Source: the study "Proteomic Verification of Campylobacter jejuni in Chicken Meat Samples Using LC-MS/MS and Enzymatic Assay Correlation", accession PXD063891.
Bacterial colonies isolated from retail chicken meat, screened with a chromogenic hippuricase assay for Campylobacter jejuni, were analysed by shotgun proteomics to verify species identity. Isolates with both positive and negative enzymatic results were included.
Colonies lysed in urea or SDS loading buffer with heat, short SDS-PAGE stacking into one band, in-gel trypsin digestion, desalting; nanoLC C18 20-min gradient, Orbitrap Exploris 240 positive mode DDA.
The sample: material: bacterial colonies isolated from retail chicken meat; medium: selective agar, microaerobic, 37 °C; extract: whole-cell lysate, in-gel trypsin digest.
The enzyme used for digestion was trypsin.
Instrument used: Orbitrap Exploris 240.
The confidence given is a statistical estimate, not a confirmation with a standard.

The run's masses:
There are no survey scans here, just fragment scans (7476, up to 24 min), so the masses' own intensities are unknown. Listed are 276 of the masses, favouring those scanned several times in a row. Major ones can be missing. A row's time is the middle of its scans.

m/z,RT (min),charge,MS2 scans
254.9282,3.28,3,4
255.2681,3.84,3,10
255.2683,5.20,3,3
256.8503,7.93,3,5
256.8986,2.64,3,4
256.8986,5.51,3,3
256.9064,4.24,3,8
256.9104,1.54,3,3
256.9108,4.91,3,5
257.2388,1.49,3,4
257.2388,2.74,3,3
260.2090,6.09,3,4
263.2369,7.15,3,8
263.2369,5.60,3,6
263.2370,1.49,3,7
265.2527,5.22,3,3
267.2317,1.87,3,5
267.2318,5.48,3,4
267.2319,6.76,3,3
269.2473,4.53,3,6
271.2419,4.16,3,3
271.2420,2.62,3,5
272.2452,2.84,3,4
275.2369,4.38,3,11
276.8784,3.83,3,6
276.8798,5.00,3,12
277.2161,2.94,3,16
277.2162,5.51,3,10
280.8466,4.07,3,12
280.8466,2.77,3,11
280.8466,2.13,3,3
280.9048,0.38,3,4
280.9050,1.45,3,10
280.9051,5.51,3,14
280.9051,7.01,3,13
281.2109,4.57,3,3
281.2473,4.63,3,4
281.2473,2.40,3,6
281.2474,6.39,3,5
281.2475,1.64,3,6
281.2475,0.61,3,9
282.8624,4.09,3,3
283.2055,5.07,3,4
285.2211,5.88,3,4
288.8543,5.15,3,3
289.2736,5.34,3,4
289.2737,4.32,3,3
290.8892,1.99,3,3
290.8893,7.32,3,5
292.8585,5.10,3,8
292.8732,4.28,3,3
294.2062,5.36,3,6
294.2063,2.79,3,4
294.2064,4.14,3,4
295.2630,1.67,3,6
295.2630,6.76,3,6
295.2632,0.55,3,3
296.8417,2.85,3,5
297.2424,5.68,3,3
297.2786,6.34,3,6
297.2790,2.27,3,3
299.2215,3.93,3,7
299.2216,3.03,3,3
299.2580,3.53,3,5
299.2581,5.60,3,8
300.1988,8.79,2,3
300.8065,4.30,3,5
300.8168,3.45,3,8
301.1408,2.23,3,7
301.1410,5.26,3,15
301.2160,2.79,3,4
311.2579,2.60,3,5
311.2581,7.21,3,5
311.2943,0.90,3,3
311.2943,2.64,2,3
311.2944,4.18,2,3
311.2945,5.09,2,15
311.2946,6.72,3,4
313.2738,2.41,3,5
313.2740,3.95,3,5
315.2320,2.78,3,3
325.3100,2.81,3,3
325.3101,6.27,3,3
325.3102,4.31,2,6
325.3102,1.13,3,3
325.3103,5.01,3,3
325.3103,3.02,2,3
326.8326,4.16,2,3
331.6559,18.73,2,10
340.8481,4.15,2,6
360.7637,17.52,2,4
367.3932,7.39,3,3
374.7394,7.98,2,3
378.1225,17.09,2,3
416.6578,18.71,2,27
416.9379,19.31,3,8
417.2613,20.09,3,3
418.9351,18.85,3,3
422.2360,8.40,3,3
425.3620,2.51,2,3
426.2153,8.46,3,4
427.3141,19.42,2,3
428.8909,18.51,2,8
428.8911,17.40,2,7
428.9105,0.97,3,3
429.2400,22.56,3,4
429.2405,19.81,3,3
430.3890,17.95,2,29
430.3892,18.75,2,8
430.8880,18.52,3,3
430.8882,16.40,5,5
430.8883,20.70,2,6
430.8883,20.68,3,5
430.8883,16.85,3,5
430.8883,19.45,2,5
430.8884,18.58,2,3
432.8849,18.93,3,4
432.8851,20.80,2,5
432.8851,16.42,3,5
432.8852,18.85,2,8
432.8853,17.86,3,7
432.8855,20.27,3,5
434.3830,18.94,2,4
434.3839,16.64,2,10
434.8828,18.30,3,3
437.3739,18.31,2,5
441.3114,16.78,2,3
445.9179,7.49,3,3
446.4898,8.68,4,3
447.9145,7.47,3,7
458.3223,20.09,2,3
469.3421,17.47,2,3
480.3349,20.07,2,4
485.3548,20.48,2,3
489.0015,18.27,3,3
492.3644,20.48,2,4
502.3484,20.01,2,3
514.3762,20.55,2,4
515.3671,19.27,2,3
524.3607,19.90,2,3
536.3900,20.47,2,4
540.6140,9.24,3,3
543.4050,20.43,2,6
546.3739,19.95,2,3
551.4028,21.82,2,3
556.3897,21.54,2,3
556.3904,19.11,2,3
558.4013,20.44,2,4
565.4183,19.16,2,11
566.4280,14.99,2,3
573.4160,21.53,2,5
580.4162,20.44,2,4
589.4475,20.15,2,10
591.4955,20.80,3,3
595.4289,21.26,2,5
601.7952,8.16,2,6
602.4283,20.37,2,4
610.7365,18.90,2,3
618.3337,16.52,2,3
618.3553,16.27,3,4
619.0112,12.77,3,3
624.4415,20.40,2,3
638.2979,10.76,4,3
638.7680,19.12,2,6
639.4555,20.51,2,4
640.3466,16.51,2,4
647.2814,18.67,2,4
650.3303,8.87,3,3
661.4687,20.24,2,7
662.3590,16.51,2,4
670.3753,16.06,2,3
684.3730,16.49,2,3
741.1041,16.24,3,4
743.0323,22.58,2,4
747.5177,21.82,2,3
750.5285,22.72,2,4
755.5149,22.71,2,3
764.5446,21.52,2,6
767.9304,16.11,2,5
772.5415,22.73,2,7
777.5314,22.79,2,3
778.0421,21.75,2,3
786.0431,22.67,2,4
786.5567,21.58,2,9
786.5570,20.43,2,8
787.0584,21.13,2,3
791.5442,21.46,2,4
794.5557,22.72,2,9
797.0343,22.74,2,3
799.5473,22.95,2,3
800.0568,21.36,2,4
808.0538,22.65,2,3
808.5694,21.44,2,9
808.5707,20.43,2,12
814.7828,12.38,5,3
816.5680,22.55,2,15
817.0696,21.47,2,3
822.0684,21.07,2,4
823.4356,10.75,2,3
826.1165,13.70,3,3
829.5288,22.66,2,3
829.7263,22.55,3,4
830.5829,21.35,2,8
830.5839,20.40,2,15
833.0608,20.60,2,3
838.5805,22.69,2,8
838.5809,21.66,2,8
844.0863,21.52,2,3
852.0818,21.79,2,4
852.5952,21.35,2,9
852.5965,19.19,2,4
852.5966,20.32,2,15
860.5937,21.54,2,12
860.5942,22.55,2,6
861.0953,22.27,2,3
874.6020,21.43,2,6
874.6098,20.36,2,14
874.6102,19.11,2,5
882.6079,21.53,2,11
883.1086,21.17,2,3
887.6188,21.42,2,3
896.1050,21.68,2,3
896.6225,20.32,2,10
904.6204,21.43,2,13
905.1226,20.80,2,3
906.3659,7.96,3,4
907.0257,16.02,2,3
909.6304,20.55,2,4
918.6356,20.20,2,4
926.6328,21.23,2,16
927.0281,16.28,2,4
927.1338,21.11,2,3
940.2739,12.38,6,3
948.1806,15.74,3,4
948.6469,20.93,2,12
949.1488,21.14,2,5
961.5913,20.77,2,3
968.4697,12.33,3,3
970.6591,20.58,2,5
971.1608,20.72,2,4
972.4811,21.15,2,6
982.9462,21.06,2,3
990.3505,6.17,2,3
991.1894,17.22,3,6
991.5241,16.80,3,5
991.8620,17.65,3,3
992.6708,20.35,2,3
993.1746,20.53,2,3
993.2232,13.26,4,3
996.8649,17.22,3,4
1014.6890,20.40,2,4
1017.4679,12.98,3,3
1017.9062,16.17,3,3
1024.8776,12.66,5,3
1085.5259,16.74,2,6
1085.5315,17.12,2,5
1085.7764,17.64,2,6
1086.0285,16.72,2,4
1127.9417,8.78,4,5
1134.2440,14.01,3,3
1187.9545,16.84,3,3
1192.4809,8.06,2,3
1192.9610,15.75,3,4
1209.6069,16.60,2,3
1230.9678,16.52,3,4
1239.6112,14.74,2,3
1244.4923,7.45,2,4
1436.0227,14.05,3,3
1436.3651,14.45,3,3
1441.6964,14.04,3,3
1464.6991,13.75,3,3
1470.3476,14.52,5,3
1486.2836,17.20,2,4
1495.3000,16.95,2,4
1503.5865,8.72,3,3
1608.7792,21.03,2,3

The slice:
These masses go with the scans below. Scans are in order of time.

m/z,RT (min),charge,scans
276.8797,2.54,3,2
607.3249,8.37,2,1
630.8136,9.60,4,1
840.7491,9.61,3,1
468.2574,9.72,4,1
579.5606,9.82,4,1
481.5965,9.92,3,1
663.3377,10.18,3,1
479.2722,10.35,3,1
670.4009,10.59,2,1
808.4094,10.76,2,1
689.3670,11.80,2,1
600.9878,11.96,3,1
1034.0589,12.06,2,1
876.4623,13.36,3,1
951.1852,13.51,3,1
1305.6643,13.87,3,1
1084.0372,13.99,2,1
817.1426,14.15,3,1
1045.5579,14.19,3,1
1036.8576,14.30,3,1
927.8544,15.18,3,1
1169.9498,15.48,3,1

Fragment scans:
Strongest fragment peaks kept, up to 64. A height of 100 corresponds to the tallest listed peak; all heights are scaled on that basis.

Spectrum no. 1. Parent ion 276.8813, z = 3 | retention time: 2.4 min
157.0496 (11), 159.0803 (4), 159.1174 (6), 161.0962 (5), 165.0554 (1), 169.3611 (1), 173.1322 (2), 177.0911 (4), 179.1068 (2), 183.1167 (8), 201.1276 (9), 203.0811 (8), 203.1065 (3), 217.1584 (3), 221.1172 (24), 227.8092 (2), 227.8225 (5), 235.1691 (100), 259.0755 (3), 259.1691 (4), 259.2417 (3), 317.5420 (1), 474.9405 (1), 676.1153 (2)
Possible identities: no reliable match

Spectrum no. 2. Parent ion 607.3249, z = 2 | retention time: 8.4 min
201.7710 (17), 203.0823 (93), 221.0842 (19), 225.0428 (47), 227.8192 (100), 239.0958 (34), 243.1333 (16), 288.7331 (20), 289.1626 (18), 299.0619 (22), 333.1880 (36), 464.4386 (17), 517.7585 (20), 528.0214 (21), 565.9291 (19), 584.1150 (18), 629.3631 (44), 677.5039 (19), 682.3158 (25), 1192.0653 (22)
Possible identities: no reliable match

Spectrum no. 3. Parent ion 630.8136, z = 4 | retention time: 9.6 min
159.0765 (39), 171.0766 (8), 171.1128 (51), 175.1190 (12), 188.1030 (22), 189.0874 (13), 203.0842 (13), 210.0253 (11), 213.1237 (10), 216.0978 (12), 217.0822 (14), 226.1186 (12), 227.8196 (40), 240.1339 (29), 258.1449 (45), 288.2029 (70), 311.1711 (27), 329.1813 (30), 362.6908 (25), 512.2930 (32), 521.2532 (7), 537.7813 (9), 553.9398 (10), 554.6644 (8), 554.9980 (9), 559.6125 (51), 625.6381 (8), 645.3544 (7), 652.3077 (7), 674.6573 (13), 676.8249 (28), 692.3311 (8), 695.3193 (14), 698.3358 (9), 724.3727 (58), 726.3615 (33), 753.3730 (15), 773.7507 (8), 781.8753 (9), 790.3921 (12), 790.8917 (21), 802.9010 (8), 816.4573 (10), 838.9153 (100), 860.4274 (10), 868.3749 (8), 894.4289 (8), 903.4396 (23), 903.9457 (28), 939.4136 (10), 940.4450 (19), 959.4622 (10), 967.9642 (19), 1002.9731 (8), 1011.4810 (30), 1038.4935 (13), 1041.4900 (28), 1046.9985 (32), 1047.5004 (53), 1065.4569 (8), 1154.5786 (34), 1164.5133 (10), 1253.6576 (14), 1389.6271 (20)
Possible identities:
  AVSAVASESNVDHVLTSEPDHVTR: 99%
Peak assignments:
724.3727	y6
1047.5004	y19^2 M+1
171.1128	b2
258.1449	b3
159.0765	internal SA
1154.5786	y10
512.2930	y4
1046.9985	y19^2
1011.4810	y18^2
329.1813	b4
240.1339	b3-H2O
903.9457	y16^2 M+1
1041.4900	y9
311.1711	b4-H2O
362.6908	y6^2
903.4396	y16^2
790.8917	b16^2
940.4450	y8
967.9642	y17^2
753.3730	y13^2
217.0822	internal SE
1253.6576	y11
189.0874	internal TS
674.6573	y18^3
1038.4935	y19-NH3^2
175.1190	y1
959.4622	y17-NH3^2
698.3358	y19^3
894.4289	y16-H2O^2
1002.9731	y18-NH3^2
802.9010	y14^2
171.0766	internal TS-H2O
521.2532	y9^2

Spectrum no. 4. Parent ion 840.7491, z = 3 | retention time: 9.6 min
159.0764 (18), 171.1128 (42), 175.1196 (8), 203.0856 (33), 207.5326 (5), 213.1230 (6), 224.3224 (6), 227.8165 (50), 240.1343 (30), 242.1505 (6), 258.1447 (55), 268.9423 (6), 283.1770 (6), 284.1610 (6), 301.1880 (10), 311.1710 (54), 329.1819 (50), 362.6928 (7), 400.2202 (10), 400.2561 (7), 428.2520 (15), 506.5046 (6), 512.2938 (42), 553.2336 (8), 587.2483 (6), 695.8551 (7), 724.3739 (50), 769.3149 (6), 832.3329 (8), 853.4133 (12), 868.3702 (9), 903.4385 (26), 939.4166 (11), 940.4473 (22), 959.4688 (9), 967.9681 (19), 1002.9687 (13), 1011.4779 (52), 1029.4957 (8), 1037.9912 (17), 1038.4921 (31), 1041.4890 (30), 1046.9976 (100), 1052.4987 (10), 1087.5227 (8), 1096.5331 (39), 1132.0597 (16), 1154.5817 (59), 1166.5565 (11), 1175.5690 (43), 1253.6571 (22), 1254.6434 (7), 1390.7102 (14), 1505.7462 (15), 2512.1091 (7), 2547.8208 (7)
The same neutral mass as scan 3, at another charge and at about the same time. The peaks in common include that scan's y8, y9, y10, y11, y16^2, y17^2, y18^2 and y19^2.
Possible identities:
  AVSAVASESNVDHVLTSEPDHVTR: 99%
Peak assignments:
1046.9976	y19^2
1154.5817	y10
258.1447	b3
311.1710	b4-H2O
1011.4779	y18^2
724.3739	y6
329.1819	b4
1175.5690	y22^2
512.2938	y4
171.1128	b2
1096.5331	y20^2
1038.4921	y19-NH3^2
240.1343	b3-H2O
1041.4890	y9
903.4385	y16^2
940.4473	y8
1253.6571	y11
967.9681	y17^2
159.0764	internal SA
1037.9912	y19-H2O^2
1132.0597	y21^2
428.2520	b5
1505.7462	y13
1390.7102	y12
1002.9687	y18-NH3^2
853.4133	y7
1166.5565	y22-H2O^2
301.1880	a4
175.1196	y1
1087.5227	y20-H2O^2
362.6928	y6^2
400.2561	a5
695.8551	y12^2
242.1505	internal AVA

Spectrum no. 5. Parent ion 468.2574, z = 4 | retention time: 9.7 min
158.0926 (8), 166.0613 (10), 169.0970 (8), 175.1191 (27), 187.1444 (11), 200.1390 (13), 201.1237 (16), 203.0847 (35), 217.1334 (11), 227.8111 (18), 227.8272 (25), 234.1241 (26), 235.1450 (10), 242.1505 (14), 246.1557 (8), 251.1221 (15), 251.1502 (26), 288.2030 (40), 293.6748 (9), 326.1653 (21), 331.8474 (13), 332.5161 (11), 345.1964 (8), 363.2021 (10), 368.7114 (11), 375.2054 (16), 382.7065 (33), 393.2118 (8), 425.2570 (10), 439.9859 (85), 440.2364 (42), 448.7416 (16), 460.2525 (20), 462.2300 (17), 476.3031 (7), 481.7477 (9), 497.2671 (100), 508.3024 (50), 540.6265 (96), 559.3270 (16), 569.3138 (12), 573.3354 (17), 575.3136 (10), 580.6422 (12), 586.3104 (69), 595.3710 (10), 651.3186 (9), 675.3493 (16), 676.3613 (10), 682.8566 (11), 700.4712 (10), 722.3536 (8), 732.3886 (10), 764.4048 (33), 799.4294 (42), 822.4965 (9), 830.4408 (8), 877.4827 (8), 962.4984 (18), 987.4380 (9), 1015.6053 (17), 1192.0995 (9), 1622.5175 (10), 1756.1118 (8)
Possible identities:
  LHVREEIPFYTGPRR: 99%
Peak assignments:
497.2671	y8^2
540.6265	y13^3
439.9859	y14^4
586.3104	y14^3
440.2364	y14^4 M+1
764.4048	b6
382.7065	b6^2
175.1191	y1
251.1502	b2
448.7416	y7^2
375.2054	y6^2
331.8474	y8^3
569.3138	y5-NH3
682.8566	y11^2
293.6748	y5^2
877.4827	b7
158.0926	y1-NH3

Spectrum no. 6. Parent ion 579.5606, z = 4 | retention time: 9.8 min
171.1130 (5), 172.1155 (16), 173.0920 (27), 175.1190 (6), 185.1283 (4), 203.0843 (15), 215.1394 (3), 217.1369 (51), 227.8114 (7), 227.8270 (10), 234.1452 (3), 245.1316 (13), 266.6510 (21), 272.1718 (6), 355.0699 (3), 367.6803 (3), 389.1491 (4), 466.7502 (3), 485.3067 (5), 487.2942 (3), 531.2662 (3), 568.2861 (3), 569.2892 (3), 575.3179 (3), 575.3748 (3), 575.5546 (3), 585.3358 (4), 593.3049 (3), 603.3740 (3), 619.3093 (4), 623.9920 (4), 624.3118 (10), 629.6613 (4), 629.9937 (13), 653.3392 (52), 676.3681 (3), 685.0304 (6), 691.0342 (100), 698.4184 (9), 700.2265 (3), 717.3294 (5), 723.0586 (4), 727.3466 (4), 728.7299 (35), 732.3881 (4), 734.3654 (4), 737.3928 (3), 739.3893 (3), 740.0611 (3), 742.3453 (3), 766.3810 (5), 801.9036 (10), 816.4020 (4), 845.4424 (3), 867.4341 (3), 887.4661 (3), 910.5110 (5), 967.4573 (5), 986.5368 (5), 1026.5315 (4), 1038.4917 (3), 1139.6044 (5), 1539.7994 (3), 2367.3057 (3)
Possible identities:
  MLIAQRPTLTEEVVSDNRSR: 95%
Peak assignments:
691.0342	y18^3
653.3392	y17^3
217.1369	a2
728.7299	y19^3
266.6510	y4^2
245.1316	b2
801.9036	y14^2
175.1190	y1
717.3294	y6-NH3
816.4020	y7-NH3
629.6613	y16^3
185.1283	internal IA
367.6803	y6^2
466.7502	y8^2
531.2662	y9^2
215.1394	internal TL

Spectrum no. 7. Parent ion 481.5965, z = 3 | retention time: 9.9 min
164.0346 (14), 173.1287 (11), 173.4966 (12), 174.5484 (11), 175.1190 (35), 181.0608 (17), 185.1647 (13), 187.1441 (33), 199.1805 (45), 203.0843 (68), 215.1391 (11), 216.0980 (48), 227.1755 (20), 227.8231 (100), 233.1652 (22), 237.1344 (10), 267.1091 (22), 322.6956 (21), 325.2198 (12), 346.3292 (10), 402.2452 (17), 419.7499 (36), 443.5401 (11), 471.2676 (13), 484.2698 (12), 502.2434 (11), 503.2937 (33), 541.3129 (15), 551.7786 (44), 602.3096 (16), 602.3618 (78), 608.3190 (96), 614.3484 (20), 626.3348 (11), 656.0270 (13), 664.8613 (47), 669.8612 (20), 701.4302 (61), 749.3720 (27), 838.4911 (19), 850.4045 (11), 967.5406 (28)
Possible identities:
  SQFIEHVVTINR: 99%
Peak assignments:
602.3618	y5
701.4302	y6
216.0980	b2
419.7499	y7^2
175.1190	y1
503.2937	y4
967.5406	y8
614.3484	y10^2
669.8612	y11-NH3^2
838.4911	y7
402.2452	y3
484.2698	y8^2

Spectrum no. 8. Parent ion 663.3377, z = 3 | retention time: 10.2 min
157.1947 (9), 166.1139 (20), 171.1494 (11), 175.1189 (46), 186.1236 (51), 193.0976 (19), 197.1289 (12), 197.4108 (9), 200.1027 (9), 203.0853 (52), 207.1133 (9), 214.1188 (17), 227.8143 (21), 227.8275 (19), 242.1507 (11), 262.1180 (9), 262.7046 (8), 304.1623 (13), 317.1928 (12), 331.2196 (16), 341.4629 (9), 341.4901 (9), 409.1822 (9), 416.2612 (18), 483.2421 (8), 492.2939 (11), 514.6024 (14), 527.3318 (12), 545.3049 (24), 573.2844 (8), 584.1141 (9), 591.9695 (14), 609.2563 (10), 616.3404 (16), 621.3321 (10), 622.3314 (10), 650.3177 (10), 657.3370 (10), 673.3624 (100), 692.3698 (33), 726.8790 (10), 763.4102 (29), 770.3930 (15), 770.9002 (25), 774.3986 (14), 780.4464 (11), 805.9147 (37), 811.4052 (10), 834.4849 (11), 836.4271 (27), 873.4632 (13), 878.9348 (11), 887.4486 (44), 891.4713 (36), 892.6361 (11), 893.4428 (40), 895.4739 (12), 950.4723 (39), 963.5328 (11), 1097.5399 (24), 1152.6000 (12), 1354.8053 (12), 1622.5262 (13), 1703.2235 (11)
Possible identities:
  AAVIHEAAQFGGYGAEVAAR: 99%
Peak assignments:
673.3624	y7
175.1189	y1
893.4428	y9
950.4723	y10
891.4713	b9
692.3698	b7
763.4102	b8
836.4271	y8
1097.5399	y11
545.3049	y5
416.2612	y4
616.3404	y6
873.4632	b9-H2O
317.1928	y3
492.2939	b5
242.1507	b3
657.3370	precursor-H2O^3
621.3321	b6
409.1822	internal HEAA
262.1180	internal FGG
200.1027	internal AQ

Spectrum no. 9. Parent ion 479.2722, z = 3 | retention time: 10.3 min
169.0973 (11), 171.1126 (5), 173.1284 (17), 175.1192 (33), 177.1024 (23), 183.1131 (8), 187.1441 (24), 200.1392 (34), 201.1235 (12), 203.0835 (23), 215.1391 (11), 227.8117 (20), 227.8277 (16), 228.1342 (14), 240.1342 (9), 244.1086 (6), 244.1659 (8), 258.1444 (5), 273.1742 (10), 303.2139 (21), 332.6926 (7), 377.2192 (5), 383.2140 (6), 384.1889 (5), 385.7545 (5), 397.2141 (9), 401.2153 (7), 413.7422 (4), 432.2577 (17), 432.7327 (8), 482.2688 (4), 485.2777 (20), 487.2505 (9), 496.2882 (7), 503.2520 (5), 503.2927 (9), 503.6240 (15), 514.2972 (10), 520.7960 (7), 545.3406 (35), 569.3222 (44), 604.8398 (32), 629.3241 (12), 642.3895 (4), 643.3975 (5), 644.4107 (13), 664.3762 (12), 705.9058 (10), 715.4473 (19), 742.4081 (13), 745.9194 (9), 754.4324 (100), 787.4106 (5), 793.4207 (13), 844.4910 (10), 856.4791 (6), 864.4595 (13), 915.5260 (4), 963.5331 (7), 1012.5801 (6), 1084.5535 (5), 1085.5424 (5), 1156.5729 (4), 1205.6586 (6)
Possible identities:
  NIAPAPLEDALRR: 90%
Peak assignments:
569.3222	y10^2
200.1392	a2
175.1192	y1
604.8398	y11^2
485.2777	y8^2
228.1342	b2
240.1342	internal APA
520.7960	y9^2

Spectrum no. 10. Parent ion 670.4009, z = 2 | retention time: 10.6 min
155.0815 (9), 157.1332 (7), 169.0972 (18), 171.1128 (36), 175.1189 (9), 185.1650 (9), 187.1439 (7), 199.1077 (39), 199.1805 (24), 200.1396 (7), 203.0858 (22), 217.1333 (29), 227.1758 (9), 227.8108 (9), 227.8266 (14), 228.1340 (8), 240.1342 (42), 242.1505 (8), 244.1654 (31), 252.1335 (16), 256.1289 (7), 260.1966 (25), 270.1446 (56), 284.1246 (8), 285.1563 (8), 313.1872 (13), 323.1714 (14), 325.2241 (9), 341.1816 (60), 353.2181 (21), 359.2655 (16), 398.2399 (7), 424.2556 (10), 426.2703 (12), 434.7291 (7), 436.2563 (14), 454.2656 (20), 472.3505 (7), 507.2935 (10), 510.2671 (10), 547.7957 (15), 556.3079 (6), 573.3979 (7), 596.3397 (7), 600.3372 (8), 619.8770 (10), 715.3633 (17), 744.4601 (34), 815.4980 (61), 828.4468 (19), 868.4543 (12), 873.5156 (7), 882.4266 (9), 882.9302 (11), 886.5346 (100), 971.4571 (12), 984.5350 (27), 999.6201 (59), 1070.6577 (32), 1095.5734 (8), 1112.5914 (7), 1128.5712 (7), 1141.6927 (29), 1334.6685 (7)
Possible identities:
  TPAALAAGNTIVLK: 99%
Peak assignments:
886.5346	y9
815.4980	y8
341.1816	b4
999.6201	y10
270.1446	b3
240.1342	internal PAA
199.1077	b2
171.1128	a2
744.4601	y7
1070.6577	y11
1141.6927	y12
260.1966	y2
353.2181	internal PAAL
454.2656	b5
169.0972	internal PA
252.1335	b3-H2O
359.2655	y3
436.2563	b5-H2O
323.1714	b4-H2O
313.1872	a4
426.2703	a5
868.4543	b10
424.2556	internal PAALA
507.2935	b6-H2O
619.8770	y13^2
242.1505	a3
596.3397	b7
573.3979	y5
472.3505	y4

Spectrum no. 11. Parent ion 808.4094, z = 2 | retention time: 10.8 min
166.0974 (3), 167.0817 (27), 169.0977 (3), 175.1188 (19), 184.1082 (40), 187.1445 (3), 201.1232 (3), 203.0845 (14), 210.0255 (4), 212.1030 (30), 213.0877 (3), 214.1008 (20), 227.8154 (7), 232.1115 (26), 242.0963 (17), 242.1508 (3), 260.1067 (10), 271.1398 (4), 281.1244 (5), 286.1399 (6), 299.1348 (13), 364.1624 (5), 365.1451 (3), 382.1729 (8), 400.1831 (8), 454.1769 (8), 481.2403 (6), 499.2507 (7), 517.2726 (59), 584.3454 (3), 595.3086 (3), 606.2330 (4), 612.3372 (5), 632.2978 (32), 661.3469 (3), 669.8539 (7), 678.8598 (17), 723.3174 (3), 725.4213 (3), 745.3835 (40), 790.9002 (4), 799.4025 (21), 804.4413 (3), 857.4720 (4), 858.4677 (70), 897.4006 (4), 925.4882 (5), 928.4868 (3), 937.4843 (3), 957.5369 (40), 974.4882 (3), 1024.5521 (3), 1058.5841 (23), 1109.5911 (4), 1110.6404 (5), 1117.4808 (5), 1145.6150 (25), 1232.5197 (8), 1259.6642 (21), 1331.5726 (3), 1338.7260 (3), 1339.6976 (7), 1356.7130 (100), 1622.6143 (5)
Possible identities:
  QMPNSTVLLDGGVER: 99%
Peak assignments:
1356.7130	y13
858.4677	y8
517.2726	y5
184.1082	internal PN-CO
957.5369	y9
745.3835	y7
632.2978	y6
212.1030	internal PN
232.1115	a2
1145.6150	y11
1058.5841	y10
799.4025	precursor-H2O^2
1259.6642	y12
175.1188	y1
678.8598	y13^2
242.0963	b2-H2O
299.1348	internal PNS
260.1067	b2
454.1769	b4-NH3
400.1831	internal PNST
669.8539	y13-H2O^2
499.2507	internal PNSTV
286.1399	internal LDG
612.3372	internal PNSTVL
281.1244	internal PNS-H2O
201.1232	internal TV

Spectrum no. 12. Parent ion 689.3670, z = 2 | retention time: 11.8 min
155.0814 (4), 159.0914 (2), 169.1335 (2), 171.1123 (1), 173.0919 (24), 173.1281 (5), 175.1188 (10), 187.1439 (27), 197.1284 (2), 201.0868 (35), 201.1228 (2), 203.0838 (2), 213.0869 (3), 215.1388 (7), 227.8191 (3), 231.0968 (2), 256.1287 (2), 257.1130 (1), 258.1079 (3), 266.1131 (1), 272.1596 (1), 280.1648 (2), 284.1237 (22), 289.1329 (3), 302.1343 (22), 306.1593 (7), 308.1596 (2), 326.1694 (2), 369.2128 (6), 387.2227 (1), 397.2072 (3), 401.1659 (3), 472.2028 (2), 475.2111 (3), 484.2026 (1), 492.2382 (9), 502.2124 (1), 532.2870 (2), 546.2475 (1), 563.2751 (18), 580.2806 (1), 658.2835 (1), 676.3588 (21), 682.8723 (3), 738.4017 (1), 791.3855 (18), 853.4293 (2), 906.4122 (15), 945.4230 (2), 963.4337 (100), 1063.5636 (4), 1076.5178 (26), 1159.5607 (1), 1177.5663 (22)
Possible identities:
  SLNPIDFTTIEK: 90%
Peak assignments:
173.1281	a2
1063.5636	y9
201.1228	b2
853.4293	y7
532.2870	y9^2
738.4017	y6
Likely co-fragmented peptide: AETLGDDIAWMR, charge 2, m/z 689.33; its peaks: y1 175.1188, b2 201.0868, b3 302.1343, y2 306.1593, y3 492.2382, y4 563.2751, y5 676.3588, y6 791.3855, y7 906.4122, y8 963.4337, y9 1076.5178, y10 1177.5663

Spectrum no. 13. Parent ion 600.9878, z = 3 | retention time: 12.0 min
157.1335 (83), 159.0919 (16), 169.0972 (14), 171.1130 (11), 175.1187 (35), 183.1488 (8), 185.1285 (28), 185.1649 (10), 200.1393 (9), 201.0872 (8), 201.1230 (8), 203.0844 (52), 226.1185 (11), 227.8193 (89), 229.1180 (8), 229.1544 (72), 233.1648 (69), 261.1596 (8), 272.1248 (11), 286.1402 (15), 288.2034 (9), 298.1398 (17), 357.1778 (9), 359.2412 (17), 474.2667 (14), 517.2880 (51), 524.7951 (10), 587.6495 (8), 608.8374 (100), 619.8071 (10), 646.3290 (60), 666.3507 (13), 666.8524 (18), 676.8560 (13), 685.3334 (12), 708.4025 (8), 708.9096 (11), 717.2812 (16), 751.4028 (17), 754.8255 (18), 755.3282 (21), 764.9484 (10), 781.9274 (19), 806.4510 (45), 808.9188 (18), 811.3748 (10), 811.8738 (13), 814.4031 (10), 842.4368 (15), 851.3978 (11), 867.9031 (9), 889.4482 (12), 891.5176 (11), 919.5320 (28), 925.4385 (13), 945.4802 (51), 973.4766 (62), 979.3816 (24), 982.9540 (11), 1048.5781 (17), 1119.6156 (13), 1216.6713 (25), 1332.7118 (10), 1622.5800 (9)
Possible identities:
  ALDGIDPAELGFKDALR: 99%
Peak assignments:
608.8374	y11^2
157.1335	a2
806.4510	y7
175.1187	y1
919.5320	y8
185.1285	b2
1216.6713	y11
666.8524	y12^2 M+1
808.9188	y15^2
751.4028	y14^2
1048.5781	y9
298.1398	internal PAE
359.2412	y3
286.1402	internal LDG
474.2667	y4
666.3507	y12^2
1119.6156	y10
524.7951	y9^2
357.1778	b4
288.2034	y2

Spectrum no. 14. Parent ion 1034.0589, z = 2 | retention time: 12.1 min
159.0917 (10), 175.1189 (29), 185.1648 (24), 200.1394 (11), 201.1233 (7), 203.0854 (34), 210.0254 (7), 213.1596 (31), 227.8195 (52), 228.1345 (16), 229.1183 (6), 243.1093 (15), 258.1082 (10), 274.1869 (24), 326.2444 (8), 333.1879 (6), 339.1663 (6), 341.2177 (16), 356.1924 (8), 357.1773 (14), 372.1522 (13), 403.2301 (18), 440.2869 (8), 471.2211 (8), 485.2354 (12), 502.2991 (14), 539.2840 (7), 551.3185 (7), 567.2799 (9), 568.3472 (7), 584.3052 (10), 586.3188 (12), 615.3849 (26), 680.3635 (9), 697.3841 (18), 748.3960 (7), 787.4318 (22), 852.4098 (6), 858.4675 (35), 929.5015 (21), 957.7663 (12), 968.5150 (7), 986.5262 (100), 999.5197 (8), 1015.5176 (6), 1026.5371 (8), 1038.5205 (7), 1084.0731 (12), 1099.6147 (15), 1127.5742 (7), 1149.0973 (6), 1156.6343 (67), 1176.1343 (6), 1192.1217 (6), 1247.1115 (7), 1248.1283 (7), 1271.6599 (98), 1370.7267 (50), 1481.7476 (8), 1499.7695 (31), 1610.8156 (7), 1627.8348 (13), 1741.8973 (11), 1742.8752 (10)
Possible identities:
  VILNQEVDGLGAAGDIVEVR: 99%
Peak assignments:
986.5262	y10
1271.6599	y13
1156.6343	y12
1370.7267	y14
858.4675	y8
1499.7695	y15
213.1596	b2
175.1189	y1
615.3849	y5
185.1648	a2
274.1869	y2
787.4318	y7
929.5015	y9
403.2301	y3
697.3841	b6
228.1345	internal LN
341.2177	internal ILN
243.1093	internal NQ
1099.6147	y11
357.1773	internal QEV
502.2991	y4
372.1522	internal NQE
1627.8348	y16
485.2354	internal LNQE
200.1394	internal LN-CO
258.1082	internal QE
680.3635	b6-NH3
326.2444	b3
356.1924	internal LNQ
440.2869	b4
471.2211	internal NQEV
1481.7476	y15-H2O
201.1233	internal EV-CO
551.3185	b5-NH3
568.3472	b5
1610.8156	y16-NH3
229.1183	internal EV
339.1663	internal QEV-H2O

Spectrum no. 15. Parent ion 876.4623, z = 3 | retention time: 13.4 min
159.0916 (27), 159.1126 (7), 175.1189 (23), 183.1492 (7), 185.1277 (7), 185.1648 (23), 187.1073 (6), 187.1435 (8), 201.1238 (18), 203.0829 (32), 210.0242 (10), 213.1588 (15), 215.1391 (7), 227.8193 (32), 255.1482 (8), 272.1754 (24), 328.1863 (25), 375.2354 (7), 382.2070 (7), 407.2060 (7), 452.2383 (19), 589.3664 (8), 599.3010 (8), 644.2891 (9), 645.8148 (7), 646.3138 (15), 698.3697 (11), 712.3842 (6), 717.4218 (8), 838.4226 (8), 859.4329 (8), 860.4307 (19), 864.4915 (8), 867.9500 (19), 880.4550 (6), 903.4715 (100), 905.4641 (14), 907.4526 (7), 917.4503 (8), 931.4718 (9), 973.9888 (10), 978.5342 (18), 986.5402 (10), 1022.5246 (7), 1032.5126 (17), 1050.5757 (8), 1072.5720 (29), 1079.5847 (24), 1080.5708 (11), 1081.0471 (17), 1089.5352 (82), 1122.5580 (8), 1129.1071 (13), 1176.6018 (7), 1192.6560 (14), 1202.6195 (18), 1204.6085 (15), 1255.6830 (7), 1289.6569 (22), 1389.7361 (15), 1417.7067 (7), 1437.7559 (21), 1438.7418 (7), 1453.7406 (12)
Possible identities:
  LVDIGEAIGTVAAQSIGEPGTQLTMR: 90%
Peak assignments:
903.4715	y8
1089.5352	y10
328.1863	b3
175.1189	y1
185.1648	a2
1289.6569	y12
452.2383	y8^2
1202.6195	y11
201.1238	internal TV
1032.5126	y9
213.1588	b2
1192.6560	b13-H2O
698.3697	b7
1050.5757	b11-H2O
187.1435	internal LT-CO
215.1391	internal LT
1417.7067	y13
407.2060	y3
185.1277	internal AI
880.4550	y17^2

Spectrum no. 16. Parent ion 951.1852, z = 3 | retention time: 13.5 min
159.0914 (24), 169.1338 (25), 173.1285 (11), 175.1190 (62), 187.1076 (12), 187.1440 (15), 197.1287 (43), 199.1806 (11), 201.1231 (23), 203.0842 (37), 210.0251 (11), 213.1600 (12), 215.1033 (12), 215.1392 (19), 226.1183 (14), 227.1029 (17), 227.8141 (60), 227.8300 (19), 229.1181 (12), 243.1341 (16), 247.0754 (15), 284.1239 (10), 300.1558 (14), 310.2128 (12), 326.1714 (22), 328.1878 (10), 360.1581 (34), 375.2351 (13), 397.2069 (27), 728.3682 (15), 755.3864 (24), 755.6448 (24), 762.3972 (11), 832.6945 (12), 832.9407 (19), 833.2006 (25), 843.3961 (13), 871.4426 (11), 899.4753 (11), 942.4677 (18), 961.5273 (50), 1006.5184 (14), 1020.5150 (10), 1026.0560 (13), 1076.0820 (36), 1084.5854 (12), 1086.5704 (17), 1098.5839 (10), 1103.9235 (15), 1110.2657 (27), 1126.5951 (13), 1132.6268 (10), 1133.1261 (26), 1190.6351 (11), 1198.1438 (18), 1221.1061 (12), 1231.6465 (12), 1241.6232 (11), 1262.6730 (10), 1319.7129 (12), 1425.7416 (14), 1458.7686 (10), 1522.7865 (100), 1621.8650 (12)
Possible identities:
  LTLEMITQPWARPITGLETPLDLSR: 90%
Peak assignments:
175.1190	y1
961.5273	b17^2
197.1287	b2-H2O
1076.0820	y19^2
159.0914	immonium W
326.1714	internal PLD
215.1392	b2
1198.1438	y21^2
187.1440	a2
300.1558	internal GLE
1026.0560	b18^2
375.2351	y3
310.2128	b3-H2O
1262.6730	y22^2
1132.6268	y20^2

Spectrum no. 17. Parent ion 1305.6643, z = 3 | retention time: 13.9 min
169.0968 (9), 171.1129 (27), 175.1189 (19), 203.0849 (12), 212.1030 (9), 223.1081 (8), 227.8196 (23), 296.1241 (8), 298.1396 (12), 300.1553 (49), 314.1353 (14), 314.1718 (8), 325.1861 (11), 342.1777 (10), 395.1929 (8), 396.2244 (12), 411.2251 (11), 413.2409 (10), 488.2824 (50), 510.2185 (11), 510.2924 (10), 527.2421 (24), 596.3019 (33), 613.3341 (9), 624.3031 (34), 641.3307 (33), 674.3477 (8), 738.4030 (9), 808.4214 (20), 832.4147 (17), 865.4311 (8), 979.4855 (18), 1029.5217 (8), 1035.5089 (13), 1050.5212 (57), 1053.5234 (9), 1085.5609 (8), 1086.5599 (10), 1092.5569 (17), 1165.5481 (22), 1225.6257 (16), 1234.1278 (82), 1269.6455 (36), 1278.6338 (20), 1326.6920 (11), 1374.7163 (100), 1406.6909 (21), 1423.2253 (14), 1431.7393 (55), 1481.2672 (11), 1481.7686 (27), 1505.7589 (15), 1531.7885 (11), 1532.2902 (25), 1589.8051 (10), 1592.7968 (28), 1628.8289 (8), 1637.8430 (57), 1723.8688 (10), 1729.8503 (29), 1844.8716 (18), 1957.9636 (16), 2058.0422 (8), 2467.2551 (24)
Possible identities:
  VAELGGNPDTVNPLAPAELVIDHSVQIDAFGTADAIER: 99%
Peak assignments:
1374.7163	y26^2
1234.1278	y23^2
1050.5212	y10
1637.8430	y31^2
1431.7393	y27^2
488.2824	y4
300.1553	b3
1269.6455	y24^2
624.3031	b7-NH3
641.3307	b7
1729.8503	y16
1592.7968	y15
171.1129	b2
1481.7686	y28^2 M+1
1532.2902	y29^2 M+1
2467.2551	y23
527.2421	internal PDTVN
1165.5481	y11
1406.6909	y13
1278.6338	y12
175.1189	y1
1844.8716	y17
979.4855	y9
832.4147	y8
1957.9636	y18
1505.7589	y14
314.1353	internal PDT
1423.2253	y27-NH3^2
1035.5089	b11-H2O
396.2244	internal NPLA
298.1396	internal PAE
1531.7885	y29^2
1481.2672	y28^2
325.1861	internal NPL
411.2251	internal PAEL
342.1777	internal LGGN
510.2924	internal PAELV
413.2409	b4
1053.5234	b11
613.3341	a7
169.0968	internal AP
212.1030	internal NP
1628.8289	y31-H2O^2
1085.5609	y20^2
674.3477	y6
296.1241	internal PDT-H2O
314.1718	internal AEL
865.4311	y16^2

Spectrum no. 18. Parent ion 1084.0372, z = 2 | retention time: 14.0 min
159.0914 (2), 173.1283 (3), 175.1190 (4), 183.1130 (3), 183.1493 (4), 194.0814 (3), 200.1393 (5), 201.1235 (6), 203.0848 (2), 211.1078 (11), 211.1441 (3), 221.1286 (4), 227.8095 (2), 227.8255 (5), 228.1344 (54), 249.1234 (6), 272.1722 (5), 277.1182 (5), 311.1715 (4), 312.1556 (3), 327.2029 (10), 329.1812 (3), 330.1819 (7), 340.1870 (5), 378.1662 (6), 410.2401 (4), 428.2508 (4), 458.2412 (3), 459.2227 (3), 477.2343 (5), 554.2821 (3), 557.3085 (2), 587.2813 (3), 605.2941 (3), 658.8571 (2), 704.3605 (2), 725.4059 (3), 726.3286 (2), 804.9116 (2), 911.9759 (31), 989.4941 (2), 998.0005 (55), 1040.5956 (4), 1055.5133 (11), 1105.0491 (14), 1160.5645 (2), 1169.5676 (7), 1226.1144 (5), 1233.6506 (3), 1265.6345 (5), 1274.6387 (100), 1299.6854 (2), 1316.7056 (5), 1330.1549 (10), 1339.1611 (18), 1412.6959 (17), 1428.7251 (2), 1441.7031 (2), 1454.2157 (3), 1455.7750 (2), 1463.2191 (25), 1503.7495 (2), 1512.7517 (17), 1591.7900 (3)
Possible identities:
  YAEDMWNAVLAAGIPYNLR: 60%
Peak assignments:
175.1190	y1
159.0914	immonium W
Likely co-fragmented peptide: VQVTFEPLEVDGDTIYEFENAITGGRVPR, charge 3, m/z 1084.55; its peaks: b2 228.1344, y2 272.1722, b3 327.2029, b4 428.2508, b6 704.3605, y10 1040.5956, y12 1316.7056

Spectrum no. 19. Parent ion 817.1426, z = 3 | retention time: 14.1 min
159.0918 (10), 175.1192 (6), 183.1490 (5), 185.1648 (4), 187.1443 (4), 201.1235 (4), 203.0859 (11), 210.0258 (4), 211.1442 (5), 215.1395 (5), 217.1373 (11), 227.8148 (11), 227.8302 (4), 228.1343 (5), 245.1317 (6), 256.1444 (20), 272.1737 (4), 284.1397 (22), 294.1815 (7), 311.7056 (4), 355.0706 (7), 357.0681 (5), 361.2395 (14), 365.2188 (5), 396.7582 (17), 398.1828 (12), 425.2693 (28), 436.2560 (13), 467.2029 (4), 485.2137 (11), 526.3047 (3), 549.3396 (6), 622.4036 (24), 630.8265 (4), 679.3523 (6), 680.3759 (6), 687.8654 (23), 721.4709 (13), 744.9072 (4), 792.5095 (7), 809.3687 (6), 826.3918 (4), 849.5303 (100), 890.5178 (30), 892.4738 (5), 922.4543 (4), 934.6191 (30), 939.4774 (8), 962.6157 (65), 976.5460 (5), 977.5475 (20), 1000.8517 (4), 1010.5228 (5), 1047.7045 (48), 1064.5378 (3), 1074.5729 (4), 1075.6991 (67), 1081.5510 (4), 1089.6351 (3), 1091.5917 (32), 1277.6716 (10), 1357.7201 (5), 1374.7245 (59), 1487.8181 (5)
Possible identities:
  RVPLGVVAGILPWNSPLMIAAFK: 99%
Peak assignments:
849.5303	b9
1075.6991	b11
962.6157	b10
1374.7245	y12
1047.7045	a11
1091.5917	y10
934.6191	a10
890.5178	y8
425.2693	b9^2
622.4036	b6
687.8654	y12^2
284.1397	internal PW
977.5475	y9
256.1444	internal PW-CO
396.7582	b8^2
361.2395	b7^2
721.4709	b7
436.2560	y4
398.1828	internal PWN
485.2137	internal PWNS
217.1373	internal LM-CO
159.0918	immonium W
1277.6716	y11
792.5095	b8
294.1815	y2
680.3759	y6
679.3523	y12-NH3^2
549.3396	y5
245.1317	internal LM
211.1442	internal PL
365.2188	y3
228.1343	internal VAG
1487.8181	y13
183.1490	internal PL-CO
1074.5729	y10-NH3
630.8265	y11-NH3^2
311.7056	b6^2
526.3047	internal PLMIA

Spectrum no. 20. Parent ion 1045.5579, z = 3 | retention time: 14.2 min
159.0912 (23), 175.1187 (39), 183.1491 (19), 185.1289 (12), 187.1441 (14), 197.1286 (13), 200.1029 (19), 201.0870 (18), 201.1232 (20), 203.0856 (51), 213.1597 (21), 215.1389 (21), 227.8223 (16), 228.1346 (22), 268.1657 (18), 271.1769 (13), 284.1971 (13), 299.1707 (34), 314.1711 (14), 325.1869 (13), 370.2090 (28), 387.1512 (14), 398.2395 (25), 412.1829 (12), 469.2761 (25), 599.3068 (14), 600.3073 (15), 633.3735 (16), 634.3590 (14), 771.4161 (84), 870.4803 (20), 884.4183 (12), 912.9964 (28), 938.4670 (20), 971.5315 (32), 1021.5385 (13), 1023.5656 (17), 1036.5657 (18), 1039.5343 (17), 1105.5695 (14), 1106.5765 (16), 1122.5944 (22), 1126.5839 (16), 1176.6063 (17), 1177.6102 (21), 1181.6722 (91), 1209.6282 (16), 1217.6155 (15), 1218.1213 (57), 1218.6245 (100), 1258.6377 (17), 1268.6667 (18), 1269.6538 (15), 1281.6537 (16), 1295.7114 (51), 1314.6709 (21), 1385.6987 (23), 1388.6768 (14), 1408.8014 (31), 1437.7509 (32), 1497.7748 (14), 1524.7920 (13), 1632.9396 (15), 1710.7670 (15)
Possible identities:
  AGAVVAPEDQPFVTGSSIINPLTVPWALER: 90%
Peak assignments:
1181.6722	y10
771.4161	y6
1295.7114	y11
175.1187	y1
299.1707	b4
971.5315	y8
1408.8014	y12
398.2395	b5
469.2761	b6
159.0912	immonium W
228.1346	internal GAV
938.4670	b10
870.4803	y7
200.1029	b3
268.1657	internal VAP
1281.6537	b13
314.1711	internal ALE
271.1769	a4
325.1869	internal INP

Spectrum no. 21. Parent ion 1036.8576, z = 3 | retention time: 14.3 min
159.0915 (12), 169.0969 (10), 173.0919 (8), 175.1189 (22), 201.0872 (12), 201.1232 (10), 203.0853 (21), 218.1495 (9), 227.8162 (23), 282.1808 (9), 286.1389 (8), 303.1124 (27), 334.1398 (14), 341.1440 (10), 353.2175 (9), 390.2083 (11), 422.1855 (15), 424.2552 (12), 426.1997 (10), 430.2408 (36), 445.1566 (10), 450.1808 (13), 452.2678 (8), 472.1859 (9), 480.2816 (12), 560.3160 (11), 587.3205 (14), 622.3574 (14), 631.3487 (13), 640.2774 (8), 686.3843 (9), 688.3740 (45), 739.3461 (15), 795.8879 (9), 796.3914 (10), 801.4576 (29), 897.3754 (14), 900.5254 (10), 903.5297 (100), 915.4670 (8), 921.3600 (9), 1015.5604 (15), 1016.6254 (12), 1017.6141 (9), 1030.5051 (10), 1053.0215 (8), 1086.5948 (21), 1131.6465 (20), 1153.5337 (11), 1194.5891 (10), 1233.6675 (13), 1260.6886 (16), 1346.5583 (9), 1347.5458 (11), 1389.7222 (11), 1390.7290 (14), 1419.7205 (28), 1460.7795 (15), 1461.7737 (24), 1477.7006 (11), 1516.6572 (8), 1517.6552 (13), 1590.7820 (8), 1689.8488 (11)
Possible identities:
  VVSGGRGVGSEESFELVGEFADVLGAAVGASR: 90%
Peak assignments:
688.3740	y8
801.4576	y9
1419.7205	y15
175.1189	y1
1086.5948	y12
739.3461	b15^2
1015.5604	y11
334.1398	internal GEF
1233.6675	y13
631.3487	y7
1689.8488	b17
390.2083	y4
560.3160	y6
1477.7006	b15
900.5254	y10
796.3914	b16^2 M+1
795.8879	b16^2
1590.7820	b16
286.1389	internal VGE

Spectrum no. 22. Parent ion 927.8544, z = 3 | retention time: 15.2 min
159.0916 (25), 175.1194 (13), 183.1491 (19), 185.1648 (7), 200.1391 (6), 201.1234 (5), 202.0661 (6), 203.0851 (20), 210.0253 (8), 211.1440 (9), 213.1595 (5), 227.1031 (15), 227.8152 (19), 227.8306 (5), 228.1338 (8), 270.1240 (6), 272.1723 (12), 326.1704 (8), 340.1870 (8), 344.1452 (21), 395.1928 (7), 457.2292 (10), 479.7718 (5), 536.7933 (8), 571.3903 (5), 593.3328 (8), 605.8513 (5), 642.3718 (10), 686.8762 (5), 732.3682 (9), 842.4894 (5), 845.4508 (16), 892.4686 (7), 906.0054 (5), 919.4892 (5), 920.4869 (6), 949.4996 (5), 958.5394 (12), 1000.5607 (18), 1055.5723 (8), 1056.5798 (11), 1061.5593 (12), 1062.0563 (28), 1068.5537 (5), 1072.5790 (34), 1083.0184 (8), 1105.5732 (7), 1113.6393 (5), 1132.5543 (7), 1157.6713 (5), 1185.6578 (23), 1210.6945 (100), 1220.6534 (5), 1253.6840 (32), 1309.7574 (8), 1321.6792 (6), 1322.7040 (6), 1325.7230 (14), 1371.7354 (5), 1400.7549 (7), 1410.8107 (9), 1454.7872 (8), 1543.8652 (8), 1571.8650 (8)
Possible identities:
  RLAEFDLLNIWTVPIASTVWAIPR: 99%
Peak assignments:
1210.6945	y11
1072.5790	b9
159.0916	immonium W
1185.6578	b10
183.1491	internal PI-CO
1000.5607	y9
845.4508	b7
175.1194	y1
272.1723	y2
958.5394	b8
642.3718	y5
732.3682	b6
1410.8107	y13
211.1440	internal PI
1454.7872	b12-H2O
593.3328	b10^2
1543.8652	a13
536.7933	b9^2
1571.8650	b13
1309.7574	y12
228.1338	internal LN
200.1391	internal LN-CO
1157.6713	a10
842.4894	y7
1371.7354	b11
479.7718	b8^2
1113.6393	y10
605.8513	y11^2
201.1234	internal TV

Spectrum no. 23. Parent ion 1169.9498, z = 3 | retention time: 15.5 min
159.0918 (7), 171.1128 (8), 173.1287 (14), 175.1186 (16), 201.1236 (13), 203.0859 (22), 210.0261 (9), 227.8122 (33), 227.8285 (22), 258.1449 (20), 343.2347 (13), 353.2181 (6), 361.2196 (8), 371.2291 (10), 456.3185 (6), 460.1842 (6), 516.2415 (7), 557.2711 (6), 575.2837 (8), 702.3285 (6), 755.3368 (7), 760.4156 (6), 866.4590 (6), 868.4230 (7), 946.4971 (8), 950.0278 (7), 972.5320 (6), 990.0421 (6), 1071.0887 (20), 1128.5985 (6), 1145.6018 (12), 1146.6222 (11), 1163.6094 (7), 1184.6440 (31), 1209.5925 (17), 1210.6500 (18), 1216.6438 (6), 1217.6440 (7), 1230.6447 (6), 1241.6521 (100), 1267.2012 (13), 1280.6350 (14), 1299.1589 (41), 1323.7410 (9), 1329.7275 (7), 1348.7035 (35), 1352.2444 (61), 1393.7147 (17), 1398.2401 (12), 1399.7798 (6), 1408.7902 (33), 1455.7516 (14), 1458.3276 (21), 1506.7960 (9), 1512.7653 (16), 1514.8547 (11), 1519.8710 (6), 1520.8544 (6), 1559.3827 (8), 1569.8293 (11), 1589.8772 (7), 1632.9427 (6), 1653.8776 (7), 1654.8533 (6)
Possible identities:
  SIGLLNDVVDPEDLEAAGEALADRIASFAPLAVR: 90%
Peak assignments:
1241.6521	y24^2
1299.1589	y25^2
1348.7035	y26^2
1071.0887	y21^2
258.1449	b3
175.1186	y1
1512.7653	y29^2
1280.6350	b25-NH3^2
1455.7516	y28^2
173.1287	a2
343.2347	a4
201.1236	b2
1398.2401	y27^2
371.2291	b4
950.0278	y19^2
353.2181	b4-H2O
1128.5985	y22^2

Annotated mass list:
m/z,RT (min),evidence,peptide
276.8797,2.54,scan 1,unknown
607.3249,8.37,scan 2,unknown
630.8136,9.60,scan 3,AVSAVASESNVDHVLTSEPDHVTR
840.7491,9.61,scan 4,AVSAVASESNVDHVLTSEPDHVTR
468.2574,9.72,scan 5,LHVREEIPFYTGPRR
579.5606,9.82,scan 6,MLIAQRPTLTEEVVSDNRSR
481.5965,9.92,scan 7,SQFIEHVVTINR
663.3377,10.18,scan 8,AAVIHEAAQFGGYGAEVAAR
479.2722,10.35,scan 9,NIAPAPLEDALRR
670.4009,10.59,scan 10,TPAALAAGNTIVLK
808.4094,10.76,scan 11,QMPNSTVLLDGGVER
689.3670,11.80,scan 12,SLNPIDFTTIEK
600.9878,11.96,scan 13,ALDGIDPAELGFKDALR
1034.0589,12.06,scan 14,VILNQEVDGLGAAGDIVEVR
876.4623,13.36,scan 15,LVDIGEAIGTVAAQSIGEPGTQLTMR
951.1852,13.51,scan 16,LTLEMITQPWARPITGLETPLDLSR
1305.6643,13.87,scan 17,VAELGGNPDTVNPLAPAELVIDHSVQIDAFGTADAIER
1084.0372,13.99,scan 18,YAEDMWNAVLAAGIPYNLR (uncertain)
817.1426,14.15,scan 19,RVPLGVVAGILPWNSPLMIAAFK
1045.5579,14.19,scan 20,AGAVVAPEDQPFVTGSSIINPLTVPWALER
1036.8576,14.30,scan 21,VVSGGRGVGSEESFELVGEFADVLGAAVGASR
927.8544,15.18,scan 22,RLAEFDLLNIWTVPIASTVWAIPR
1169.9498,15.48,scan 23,SIGLLNDVVDPEDLEAAGEALADRIASFAPLAVR